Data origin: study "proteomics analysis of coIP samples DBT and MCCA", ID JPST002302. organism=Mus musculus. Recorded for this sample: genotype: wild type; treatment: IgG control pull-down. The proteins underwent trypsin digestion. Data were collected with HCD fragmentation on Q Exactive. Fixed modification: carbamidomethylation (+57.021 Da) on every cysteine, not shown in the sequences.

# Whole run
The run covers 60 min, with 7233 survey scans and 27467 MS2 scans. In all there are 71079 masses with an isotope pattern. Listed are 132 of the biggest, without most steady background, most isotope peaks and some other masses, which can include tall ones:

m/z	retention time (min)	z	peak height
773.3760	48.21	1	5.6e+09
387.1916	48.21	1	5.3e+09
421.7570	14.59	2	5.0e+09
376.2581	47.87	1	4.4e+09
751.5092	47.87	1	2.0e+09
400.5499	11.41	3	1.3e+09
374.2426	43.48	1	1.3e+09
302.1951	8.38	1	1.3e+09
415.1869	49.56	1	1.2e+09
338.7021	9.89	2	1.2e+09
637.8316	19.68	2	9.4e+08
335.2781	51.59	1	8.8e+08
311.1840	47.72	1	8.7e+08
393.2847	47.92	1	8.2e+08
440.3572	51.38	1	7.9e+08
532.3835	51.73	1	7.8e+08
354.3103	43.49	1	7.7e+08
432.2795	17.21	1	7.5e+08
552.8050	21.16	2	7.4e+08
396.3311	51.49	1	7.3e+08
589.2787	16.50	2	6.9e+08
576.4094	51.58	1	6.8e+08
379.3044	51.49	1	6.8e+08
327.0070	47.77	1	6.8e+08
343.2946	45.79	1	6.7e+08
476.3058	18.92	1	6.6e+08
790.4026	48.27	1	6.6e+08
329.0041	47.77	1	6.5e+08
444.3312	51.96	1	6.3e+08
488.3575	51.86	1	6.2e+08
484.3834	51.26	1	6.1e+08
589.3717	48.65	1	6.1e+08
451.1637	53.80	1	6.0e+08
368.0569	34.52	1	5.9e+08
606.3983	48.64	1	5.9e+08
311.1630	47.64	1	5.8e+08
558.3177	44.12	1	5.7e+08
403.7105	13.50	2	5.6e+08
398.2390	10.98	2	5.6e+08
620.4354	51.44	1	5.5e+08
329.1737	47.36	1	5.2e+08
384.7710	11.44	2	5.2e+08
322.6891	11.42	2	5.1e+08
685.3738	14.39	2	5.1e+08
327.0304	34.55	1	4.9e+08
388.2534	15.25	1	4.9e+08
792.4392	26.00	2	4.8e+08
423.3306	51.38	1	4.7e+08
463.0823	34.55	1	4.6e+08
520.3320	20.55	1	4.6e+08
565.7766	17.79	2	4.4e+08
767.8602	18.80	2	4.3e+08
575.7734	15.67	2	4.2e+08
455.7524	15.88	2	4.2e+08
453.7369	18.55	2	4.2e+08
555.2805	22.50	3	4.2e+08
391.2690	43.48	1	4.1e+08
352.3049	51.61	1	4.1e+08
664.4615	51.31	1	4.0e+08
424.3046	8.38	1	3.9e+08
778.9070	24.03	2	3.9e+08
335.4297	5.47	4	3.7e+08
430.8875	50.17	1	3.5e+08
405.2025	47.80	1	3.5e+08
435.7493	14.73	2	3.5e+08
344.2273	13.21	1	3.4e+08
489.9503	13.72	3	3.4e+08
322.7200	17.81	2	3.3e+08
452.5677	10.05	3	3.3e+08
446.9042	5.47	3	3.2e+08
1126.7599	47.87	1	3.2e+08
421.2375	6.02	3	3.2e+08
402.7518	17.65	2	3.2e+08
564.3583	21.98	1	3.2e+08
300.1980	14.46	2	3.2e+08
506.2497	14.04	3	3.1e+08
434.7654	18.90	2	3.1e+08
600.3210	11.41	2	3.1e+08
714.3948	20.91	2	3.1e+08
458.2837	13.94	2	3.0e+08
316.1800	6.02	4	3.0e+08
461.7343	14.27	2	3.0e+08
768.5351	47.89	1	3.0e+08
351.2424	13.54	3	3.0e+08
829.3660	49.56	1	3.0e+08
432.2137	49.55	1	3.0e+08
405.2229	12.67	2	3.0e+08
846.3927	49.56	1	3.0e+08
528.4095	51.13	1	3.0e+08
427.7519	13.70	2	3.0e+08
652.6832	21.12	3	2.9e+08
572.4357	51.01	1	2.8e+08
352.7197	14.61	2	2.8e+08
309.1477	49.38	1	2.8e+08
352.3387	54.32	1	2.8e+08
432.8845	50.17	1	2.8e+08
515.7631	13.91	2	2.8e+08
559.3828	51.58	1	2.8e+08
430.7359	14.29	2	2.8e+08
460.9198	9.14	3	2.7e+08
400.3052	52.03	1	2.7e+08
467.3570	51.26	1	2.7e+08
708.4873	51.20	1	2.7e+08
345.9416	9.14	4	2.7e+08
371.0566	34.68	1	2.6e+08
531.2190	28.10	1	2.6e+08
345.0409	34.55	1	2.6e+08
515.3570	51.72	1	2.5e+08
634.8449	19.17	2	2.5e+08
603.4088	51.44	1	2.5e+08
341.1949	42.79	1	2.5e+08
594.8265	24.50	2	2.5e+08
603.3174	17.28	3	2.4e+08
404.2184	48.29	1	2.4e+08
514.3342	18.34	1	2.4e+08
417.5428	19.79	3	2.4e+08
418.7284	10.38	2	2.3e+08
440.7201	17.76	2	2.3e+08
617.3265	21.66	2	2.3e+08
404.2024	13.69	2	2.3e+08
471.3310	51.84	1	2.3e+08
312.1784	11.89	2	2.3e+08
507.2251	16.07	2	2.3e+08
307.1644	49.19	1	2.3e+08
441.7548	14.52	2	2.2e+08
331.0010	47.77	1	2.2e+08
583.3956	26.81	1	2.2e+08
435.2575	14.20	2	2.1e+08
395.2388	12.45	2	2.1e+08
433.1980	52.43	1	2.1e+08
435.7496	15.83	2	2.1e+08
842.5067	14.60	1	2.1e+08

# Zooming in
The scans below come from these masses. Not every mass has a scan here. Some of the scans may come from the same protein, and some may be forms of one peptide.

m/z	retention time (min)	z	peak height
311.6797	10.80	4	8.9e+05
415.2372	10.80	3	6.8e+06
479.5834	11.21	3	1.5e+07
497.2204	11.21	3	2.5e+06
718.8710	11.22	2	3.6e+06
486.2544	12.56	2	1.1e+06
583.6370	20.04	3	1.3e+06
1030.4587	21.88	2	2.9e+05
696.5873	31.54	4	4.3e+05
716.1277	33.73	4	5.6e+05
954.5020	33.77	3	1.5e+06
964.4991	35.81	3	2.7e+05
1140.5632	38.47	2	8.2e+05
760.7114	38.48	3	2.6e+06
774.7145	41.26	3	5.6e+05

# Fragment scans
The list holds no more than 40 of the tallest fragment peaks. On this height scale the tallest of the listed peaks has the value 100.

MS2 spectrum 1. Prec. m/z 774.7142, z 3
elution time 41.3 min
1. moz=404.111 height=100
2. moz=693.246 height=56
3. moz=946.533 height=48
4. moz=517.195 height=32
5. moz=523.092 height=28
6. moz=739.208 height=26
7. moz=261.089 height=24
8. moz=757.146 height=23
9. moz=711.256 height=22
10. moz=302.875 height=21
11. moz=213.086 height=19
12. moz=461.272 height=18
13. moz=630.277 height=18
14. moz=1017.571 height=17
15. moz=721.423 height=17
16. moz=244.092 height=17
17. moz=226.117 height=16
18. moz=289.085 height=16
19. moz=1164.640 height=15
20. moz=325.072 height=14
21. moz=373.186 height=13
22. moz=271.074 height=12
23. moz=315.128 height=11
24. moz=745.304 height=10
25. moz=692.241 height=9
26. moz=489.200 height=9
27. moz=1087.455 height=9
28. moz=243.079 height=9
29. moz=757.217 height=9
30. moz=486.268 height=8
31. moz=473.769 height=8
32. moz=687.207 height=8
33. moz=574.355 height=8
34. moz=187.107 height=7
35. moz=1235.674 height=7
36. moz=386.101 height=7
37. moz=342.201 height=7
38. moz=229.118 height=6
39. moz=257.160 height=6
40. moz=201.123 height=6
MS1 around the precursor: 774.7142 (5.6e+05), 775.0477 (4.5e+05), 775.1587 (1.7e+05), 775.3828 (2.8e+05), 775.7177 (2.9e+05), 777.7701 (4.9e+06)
Putative peptide: [+42.0106]-DMDLIDVNEAFAPQFLSVQK (confidence 85%)
From: 3-ketoacyl-CoA thiolase, mitochondrial (Acaa2, Q8BWT1)
Interpreted peaks: 461.272 [y4]; 574.355 [y5]; 721.423 [y6]; 946.533 [y8]; 473.769 [y8++]; 1017.571 [y9]; 1164.640 [y10]; 1235.674 [y11]; 289.085 [b2]; 404.111 [b3]; 517.195 [b4]; 630.277 [b5]; 745.304 [b6]; 1087.455 [b9]; 257.160 [y2-H2O]; 271.074 [b2-H2O]; 386.101 [b3-H2O]; 261.089 [a2]; 489.200 [a4]; 187.107 [int SV]; 201.123 [int LS]; 226.117 [int PQ]; 229.118 [int DL]; 244.092 [int NE]; 315.128 [int NEA]; 342.201 [int DLI]; 373.186 [int PQF]; 486.268 [int PQFL]

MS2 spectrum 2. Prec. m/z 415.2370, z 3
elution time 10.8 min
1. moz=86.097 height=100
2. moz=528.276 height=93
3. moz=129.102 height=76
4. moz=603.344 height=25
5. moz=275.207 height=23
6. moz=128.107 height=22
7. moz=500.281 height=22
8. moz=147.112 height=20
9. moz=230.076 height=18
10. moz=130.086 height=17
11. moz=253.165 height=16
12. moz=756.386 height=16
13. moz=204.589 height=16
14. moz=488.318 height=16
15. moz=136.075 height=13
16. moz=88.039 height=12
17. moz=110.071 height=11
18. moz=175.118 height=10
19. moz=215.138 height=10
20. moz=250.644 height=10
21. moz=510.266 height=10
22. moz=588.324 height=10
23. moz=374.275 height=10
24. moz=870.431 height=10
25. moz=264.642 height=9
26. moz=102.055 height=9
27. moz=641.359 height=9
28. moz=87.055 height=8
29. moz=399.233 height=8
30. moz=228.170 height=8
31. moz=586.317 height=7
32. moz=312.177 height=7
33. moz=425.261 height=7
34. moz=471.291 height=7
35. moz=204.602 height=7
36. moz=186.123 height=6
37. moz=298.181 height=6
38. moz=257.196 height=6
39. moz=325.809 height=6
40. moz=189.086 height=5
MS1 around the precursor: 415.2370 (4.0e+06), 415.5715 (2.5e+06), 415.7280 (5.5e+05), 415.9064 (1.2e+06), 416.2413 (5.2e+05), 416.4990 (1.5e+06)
Putative peptide: [+42.0106]-LRSEIDNVKK (confidence 85%)
From: Keratin, type II cytoskeletal 1 (KRT1, P04264, Homo sapiens) (or a close relative), a common contaminant
Interpreted peaks: 147.112 [y1]; 275.207 [y2]; 374.275 [y3]; 488.318 [y4]; 603.344 [y5]; 399.233 [b3]; 528.276 [b4]; 264.642 [b4++]; 641.359 [b5]; 756.386 [b6]; 870.431 [b7]; 129.102 [y1-H2O]; 130.086 [y1-NH3]; 257.196 [y2-H2O]; 471.291 [y4-NH3]; 586.317 [y5-NH3]; 510.266 [b4-H2O]; 312.177 [b5-H2O++]; 128.107 [a1]; 500.281 [a4]; 228.170 [int VK]; 230.076 [int DN]; 86.097 [L/I immonium]; 87.055 [N immonium]; 88.039 [D immonium]; 102.055 [E immonium]

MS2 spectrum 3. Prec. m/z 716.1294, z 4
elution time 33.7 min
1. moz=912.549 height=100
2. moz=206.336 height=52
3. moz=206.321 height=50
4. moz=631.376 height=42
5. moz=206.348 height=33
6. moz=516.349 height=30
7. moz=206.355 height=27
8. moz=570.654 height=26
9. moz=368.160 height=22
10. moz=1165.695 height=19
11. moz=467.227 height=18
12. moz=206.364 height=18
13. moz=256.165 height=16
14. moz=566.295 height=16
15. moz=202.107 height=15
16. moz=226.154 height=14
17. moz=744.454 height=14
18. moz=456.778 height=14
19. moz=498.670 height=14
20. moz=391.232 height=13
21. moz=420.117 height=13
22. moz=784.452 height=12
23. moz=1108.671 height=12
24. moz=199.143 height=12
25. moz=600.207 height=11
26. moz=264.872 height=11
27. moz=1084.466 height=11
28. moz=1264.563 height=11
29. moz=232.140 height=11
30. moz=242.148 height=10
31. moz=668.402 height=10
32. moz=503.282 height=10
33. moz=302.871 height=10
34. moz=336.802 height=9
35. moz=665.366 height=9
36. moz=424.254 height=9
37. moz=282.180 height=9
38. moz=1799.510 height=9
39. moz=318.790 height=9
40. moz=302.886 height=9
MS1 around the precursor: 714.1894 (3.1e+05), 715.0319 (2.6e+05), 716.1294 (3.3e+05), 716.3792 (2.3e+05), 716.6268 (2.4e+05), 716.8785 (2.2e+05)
Putative peptide: VVGYFVSGCDPTIMGIGPVPAIN[+0.9840]GALKK (confidence 90%)
From: 3-ketoacyl-CoA thiolase, mitochondrial (Acaa2, Q8BWT1)
Interpreted peaks: 516.349 [y5]; 631.376 [y6]; 744.454 [y7]; 912.549 [y9]; 456.778 [y9++]; 1108.671 [y11]; 1165.695 [y12]; 668.402 [y14++]; 199.143 [b2]; 256.165 [b3]; 566.295 [b5]; 665.366 [b6]; 1084.466 [b10]; 1264.563 [b12-H2O]; 242.148 [int GAL]; 282.180 [int PAI]; 368.160 [int GYF]; 420.117 [int SGCD]; 467.227 [int VGYF]

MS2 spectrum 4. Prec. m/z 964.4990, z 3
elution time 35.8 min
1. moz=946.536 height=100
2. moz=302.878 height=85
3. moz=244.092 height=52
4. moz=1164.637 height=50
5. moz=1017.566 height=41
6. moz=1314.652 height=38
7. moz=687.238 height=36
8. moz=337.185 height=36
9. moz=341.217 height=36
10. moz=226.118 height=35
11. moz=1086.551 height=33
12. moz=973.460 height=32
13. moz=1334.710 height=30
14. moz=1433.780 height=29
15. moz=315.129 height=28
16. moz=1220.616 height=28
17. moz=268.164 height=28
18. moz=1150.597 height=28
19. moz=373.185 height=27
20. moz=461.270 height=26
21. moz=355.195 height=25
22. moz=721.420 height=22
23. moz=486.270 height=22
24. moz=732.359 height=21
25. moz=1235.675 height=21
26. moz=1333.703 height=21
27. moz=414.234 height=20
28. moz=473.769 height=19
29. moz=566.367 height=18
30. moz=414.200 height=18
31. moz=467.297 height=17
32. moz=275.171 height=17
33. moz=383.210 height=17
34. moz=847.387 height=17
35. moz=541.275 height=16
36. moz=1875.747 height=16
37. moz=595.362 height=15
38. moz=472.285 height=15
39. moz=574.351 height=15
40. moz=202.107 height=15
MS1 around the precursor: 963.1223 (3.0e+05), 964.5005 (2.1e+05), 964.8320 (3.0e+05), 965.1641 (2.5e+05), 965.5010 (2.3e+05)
Compared with scan 1, this peptide measures about 569.35 Da heavier. Shared peaks include that scan's y4, y5, y6, y8, y8++, y9, y10 and y11. Shifted by that mass: that scan's b3 to 973.460 (b9 here), b4 to 1086.551 (b10 here), b6 to 1314.652 (b12 here).
Putative peptide: [+26.0157]-AGLSLKDM[+15.9949]DLIDVNEAFAPQFLSVQK (confidence 85%)
From: 3-ketoacyl-CoA thiolase, mitochondrial (Acaa2, Q8BWT1)
Interpreted peaks: 275.171 [y2]; 461.270 [y4]; 574.351 [y5]; 721.420 [y6]; 946.536 [y8]; 473.769 [y8++]; 1017.566 [y9]; 1164.637 [y10]; 1235.675 [y11]; 268.164 [b3]; 355.195 [b4]; 973.460 [b9]; 1086.551 [b10]; 1314.652 [b12]; 337.185 [b4-H2O]; 226.118 [int PQ]; 244.092 [int NE]; 315.129 [int NEA]; 373.185 [int PQF]; 414.200 [int VNEA]; 486.270 [int PQFL]

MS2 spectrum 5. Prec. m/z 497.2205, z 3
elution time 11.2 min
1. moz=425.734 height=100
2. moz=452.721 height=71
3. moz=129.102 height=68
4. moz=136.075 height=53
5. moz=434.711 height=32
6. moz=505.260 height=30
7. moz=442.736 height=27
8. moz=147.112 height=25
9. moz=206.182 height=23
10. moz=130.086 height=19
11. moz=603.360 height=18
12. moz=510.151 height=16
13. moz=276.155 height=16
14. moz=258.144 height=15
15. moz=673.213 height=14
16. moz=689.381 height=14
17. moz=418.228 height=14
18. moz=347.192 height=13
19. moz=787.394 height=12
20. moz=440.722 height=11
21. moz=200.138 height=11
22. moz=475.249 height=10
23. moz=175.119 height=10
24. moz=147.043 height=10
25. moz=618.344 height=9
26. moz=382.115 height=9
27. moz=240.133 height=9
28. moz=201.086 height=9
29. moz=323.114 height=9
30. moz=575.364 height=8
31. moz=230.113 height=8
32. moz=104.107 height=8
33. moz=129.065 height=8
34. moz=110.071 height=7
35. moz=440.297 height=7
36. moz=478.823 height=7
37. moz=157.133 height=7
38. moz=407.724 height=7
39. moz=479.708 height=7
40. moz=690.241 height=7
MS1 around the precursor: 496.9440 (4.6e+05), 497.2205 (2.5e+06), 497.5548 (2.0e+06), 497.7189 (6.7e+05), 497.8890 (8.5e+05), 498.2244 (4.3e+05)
Putative peptide: AKQEYQALSAAEK plus an iron(III) ion in place of three protons (+52.911 Da), site not determined (confidence 90%)
From: Small ribosomal subunit protein mS27 (Mrps27, Q8BK72)
Interpreted peaks: 147.112 [y1]; 276.155 [y2]; 347.192 [y3]; 418.228 [y4]; 505.260 [y5]; 618.344 [y6]; 689.381 [y7]; 200.138 [b2]; 510.151 [b4]; 673.213 [b5]; 129.102 [y1-H2O]; 130.086 [y1-NH3]; 258.144 [y2-H2O]; 230.113 [int SAA]; 136.075 [Y immonium]

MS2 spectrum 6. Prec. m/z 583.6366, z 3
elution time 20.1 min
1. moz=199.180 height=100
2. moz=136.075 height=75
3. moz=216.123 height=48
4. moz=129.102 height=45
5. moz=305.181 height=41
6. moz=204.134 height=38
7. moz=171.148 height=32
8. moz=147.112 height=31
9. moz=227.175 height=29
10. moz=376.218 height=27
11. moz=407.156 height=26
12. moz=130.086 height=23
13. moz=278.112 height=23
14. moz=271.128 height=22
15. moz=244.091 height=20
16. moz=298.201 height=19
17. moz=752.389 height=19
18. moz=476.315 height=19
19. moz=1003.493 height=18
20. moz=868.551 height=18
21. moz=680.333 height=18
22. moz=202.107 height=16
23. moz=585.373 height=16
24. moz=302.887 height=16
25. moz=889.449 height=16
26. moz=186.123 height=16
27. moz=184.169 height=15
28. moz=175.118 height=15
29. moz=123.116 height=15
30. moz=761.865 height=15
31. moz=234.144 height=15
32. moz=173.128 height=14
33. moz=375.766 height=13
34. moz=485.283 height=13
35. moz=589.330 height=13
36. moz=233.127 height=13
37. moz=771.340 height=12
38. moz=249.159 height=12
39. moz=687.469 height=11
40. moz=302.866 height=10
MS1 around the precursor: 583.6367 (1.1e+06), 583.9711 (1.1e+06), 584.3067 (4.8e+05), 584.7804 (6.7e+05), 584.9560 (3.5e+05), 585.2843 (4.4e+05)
Putative peptide: ILYNELNHYNVATGK (confidence 99%)
From: Complement C1q and tumor necrosis factor-related protein 9 (C1qtnf9, Q4ZJN1)
Interpreted peaks: 147.112 [y1]; 204.134 [y2]; 305.181 [y3]; 376.218 [y4]; 589.330 [y6]; 752.389 [y7]; 889.449 [y8]; 1003.493 [y9]; 680.333 [y12++]; 761.865 [y13++]; 227.175 [b2]; 129.102 [y1-H2O]; 130.086 [y1-NH3]; 186.123 [y2-H2O]; 199.180 [a2]; 244.091 [int NE]; 278.112 [int YN]; 407.156 [int YNE]; 136.075 [Y immonium]

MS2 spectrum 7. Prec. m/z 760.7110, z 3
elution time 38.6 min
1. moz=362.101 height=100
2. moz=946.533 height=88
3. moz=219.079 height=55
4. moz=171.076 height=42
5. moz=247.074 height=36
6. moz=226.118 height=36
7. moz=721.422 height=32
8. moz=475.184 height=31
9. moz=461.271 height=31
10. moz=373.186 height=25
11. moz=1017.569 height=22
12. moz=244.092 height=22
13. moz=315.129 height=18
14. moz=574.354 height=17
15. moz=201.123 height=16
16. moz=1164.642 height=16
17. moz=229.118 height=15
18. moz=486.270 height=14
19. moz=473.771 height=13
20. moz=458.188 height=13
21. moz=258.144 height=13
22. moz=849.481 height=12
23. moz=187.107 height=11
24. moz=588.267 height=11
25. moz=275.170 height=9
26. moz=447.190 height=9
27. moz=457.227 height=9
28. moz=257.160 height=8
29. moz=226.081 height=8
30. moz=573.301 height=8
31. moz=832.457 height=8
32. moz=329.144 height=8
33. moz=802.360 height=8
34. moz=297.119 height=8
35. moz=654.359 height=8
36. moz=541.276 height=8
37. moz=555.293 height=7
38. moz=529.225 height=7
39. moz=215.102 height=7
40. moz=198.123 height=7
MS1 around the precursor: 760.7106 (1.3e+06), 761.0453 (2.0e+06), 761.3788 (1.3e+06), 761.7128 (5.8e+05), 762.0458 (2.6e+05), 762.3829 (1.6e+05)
Compared with scan 1, this peptide measures about 42.01 Da lighter. The peaks in common include that scan's y4, y5, y6, y8, y8++, y9 and y10. Shifted by that mass: scan 1's b2 to 247.074, b3 to 362.101, b4 to 475.184, b5 to 588.267.
Putative peptide: DMDLIDVNEAFAPQFLSVQK (confidence 99%)
From: 3-ketoacyl-CoA thiolase, mitochondrial (Acaa2, Q8BWT1)
Interpreted peaks: 275.170 [y2]; 461.271 [y4]; 574.354 [y5]; 721.422 [y6]; 849.481 [y7]; 946.533 [y8]; 473.771 [y8++]; 1017.569 [y9]; 1164.642 [y10]; 247.074 [b2]; 362.101 [b3]; 475.184 [b4]; 588.267 [b5]; 802.360 [b7]; 257.160 [y2-H2O]; 258.144 [y2-NH3]; 832.457 [y7-NH3]; 219.079 [a2]; 447.190 [a4]; 187.107 [int SV]; 198.123 [int PQ-CO]; 201.123 [int LS]; 215.102 [int DV]; 226.081 [int NE-H2O]; 226.118 [int PQ]; 229.118 [int DL]; 244.092 [int NE]; 297.119 [int NEA-H2O]; 315.129 [int NEA]; 329.144 [int DVN]; 373.186 [int PQF]; 457.227 [int DLID]; 458.188 [int DVNE]; 486.270 [int PQFL]; 573.301 [int PQFLS]

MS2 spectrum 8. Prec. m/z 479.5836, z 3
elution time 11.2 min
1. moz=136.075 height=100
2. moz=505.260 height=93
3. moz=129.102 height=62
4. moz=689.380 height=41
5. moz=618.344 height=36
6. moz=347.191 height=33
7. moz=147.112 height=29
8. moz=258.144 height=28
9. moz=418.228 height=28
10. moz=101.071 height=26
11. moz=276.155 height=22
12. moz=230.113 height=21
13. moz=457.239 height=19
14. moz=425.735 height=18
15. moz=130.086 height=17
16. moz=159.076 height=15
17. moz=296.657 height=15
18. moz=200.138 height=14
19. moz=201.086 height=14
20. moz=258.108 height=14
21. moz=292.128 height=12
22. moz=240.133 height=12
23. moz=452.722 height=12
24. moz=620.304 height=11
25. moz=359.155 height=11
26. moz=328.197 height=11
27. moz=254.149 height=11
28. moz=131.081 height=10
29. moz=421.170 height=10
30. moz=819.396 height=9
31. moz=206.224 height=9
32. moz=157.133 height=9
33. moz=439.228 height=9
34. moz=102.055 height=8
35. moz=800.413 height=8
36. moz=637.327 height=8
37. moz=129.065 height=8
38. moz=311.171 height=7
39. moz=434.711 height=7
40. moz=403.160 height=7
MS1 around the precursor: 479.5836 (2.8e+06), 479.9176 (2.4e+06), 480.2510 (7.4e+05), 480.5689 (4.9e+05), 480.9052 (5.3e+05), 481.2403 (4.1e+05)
Against scan 5, this peptide measures about 52.91 Da lighter. Shared peaks include scan 5's b2, y1, y2, y3, y4, y5, y6 and y7. Moved by the same mass: that scan's b4 to 457.239, b5 to 620.304.
Putative peptide: AKQEYQALSAAEK (confidence 99%)
From: Small ribosomal subunit protein mS27 (Mrps27, Q8BK72)
Interpreted peaks: 147.112 [y1]; 276.155 [y2]; 347.191 [y3]; 418.228 [y4]; 505.260 [y5]; 618.344 [y6]; 689.380 [y7]; 200.138 [b2]; 328.197 [b3]; 457.239 [b4]; 620.304 [b5]; 819.396 [b7]; 129.102 [y1-H2O]; 130.086 [y1-NH3]; 258.144 [y2-H2O]; 800.413 [y8-NH3]; 311.171 [b3-NH3]; 439.228 [b4-H2O]; 131.081 [int SA-CO]; 159.076 [int SA]; 201.086 [int AE]; 230.113 [int SAA]; 258.108 [int QE]; 292.128 [int YQ]; 359.155 [int SAAE]; 403.160 [int QEY-H2O]; 421.170 [int QEY]; 101.071 [Q immonium]; 102.055 [E immonium]; 136.075 [Y immonium]

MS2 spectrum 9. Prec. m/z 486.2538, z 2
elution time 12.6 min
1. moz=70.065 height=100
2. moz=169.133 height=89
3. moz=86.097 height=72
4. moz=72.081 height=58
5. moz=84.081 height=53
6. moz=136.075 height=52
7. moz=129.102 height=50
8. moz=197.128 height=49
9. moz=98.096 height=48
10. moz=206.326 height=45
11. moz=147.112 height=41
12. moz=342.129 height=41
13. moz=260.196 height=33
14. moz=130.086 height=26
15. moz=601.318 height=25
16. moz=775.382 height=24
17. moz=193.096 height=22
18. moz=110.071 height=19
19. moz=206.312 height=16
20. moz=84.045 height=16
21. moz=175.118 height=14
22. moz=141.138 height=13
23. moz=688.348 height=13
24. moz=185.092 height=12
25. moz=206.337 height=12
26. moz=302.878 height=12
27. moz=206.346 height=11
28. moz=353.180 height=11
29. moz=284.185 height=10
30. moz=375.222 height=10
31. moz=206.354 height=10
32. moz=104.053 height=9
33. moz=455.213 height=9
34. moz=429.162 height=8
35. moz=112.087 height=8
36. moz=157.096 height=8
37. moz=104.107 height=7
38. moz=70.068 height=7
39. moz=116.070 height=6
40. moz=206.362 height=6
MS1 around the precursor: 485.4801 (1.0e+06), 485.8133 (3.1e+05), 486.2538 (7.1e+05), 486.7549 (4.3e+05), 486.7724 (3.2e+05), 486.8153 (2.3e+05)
Putative peptide: [+26.0157]-VASSPEDLK (confidence 85%)
From: Small ribosomal subunit protein mS27 (Mrps27, Q8BK72)
Interpreted peaks: 147.112 [y1]; 260.196 [y2]; 375.222 [y3]; 601.318 [y5]; 688.348 [y6]; 775.382 [y7]; 197.128 [b2]; 129.102 [y1-H2O]; 130.086 [y1-NH3]; 353.180 [b4-H2O]; 98.096 [a1]; 169.133 [a2]; 157.096 [int SP-CO]; 185.092 [int SP]; 342.129 [int PED]; 429.162 [int SPED]; 455.213 [int PEDL]; 70.065 [P immonium]; 72.081 [V immonium]; 84.045 [E-H2O immonium]; 84.081 [K-NH3 immonium]; 86.097 [L/I immonium]

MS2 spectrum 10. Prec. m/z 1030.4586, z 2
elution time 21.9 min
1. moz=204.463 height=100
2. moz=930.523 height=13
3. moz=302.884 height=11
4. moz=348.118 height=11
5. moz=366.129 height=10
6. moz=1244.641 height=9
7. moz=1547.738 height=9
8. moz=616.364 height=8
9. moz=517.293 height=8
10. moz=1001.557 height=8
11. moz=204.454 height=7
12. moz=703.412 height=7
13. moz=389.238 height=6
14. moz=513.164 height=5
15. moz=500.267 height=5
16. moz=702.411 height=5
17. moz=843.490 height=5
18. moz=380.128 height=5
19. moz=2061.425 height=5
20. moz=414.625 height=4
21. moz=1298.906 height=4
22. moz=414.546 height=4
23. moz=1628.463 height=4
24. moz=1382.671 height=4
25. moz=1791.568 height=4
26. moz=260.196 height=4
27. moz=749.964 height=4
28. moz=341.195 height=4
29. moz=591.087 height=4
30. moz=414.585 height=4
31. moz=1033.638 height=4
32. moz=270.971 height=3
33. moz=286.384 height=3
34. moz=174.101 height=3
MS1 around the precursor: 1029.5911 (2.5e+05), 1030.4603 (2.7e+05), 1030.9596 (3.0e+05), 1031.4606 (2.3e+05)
Putative peptide: DSYM[+15.9949]SSEDQASGGIVQELK (confidence 99%)
From: Complement C1q and tumor necrosis factor-related protein 9 (C1qtnf9, Q4ZJN1)
Interpreted peaks: 260.196 [y2]; 389.238 [y3]; 517.293 [y4]; 616.364 [y5]; 843.490 [y8]; 930.523 [y9]; 1001.557 [y10]; 1244.641 [y12]; 1547.738 [y15]; 366.129 [b3]; 513.164 [b4]; 500.267 [y4-NH3]; 348.118 [b3-H2O]

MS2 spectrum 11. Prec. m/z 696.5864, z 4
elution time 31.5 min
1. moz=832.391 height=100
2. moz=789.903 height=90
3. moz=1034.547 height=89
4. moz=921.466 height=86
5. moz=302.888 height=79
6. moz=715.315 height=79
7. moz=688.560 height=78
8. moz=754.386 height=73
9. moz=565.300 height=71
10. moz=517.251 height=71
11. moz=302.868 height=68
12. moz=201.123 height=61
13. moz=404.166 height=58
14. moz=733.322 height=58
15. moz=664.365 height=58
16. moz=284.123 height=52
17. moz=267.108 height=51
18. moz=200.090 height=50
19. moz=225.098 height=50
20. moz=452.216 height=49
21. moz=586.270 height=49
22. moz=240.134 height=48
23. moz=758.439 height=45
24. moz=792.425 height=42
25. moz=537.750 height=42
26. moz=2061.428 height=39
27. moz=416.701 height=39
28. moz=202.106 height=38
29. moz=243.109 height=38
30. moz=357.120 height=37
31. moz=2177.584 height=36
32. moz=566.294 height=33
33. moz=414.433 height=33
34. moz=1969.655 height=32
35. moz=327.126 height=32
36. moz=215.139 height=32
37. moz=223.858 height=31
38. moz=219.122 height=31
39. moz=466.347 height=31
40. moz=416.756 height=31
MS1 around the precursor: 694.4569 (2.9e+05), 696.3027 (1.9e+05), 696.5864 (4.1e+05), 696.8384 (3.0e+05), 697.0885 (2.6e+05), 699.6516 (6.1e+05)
Putative peptide: EHHLSEVQNMASEEKLEQVLSSMK (confidence 99%)
From: Isocitrate dehydrogenase [NAD] subunit, mitochondrial (Idh3b, Q91VA7)
Interpreted peaks: 452.216 [y4]; 565.300 [y5]; 664.365 [y6]; 792.425 [y7]; 921.466 [y8]; 1034.547 [y9]; 754.386 [y13++]; 789.903 [y14++]; 267.108 [b2]; 404.166 [b3]; 517.251 [b4]; 733.322 [b6]; 832.391 [b7]; 416.701 [b7++]; 537.750 [b9++]; 586.270 [b5-H2O]; 715.315 [b6-H2O]; 201.123 [int LS]; 243.109 [int QN]

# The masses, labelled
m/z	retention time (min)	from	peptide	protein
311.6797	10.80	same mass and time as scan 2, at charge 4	[+42.0106]-LRSEIDNVKK	KRT1 of Homo sapiens (or a close relative), a contaminant
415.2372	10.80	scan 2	[+42.0106]-LRSEIDNVKK	KRT1 of Homo sapiens (or a close relative), a contaminant
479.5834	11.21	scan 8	AKQEYQALSAAEK	Mrps27
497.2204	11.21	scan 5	AKQEYQALSAAEK and an iron(III) ion in place of three protons (+52.911 Da), position not fixed by the fragments	Mrps27
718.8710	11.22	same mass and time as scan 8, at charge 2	AKQEYQALSAAEK	Mrps27
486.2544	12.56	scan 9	[+26.0157]-VASSPEDLK	Mrps27
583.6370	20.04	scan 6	ILYNELNHYNVATGK	C1qtnf9
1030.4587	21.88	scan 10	DSYM[+15.9949]SSEDQASGGIVQELK	C1qtnf9
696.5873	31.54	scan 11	EHHLSEVQNMASEEKLEQVLSSMK	Idh3b
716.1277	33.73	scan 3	VVGYFVSGCDPTIMGIGPVPAIN[+0.9840]GALKK	Acaa2
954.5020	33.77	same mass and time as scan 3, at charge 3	VVGYFVSGCDPTIMGIGPVPAIN[+0.9840]GALKK	Acaa2
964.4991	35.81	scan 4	[+26.0157]-AGLSLKDM[+15.9949]DLIDVNEAFAPQFLSVQK	Acaa2
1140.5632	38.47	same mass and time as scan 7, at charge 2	DMDLIDVNEAFAPQFLSVQK	Acaa2
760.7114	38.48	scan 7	DMDLIDVNEAFAPQFLSVQK	Acaa2
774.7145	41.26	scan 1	[+42.0106]-DMDLIDVNEAFAPQFLSVQK	Acaa2

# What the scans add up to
- Scans 1, 3, 4 and 7: 3 peptides of 3-ketoacyl-CoA thiolase, mitochondrial (Acaa2, Q8BWT1). These scans cover residues 279-332 of its 397 residues.
- Scans 5, 8 and 9: 2 peptides of Small ribosomal subunit protein mS27 (Mrps27, Q8BK72). These scans cover residues 266-274 and 401-413 of its 415 residues.
- Scans 6 and 10: 2 peptides of Complement C1q and tumor necrosis factor-related protein 9 (C1qtnf9, Q4ZJN1). These scans cover residues 226-240 and 278-296 of its 333 residues.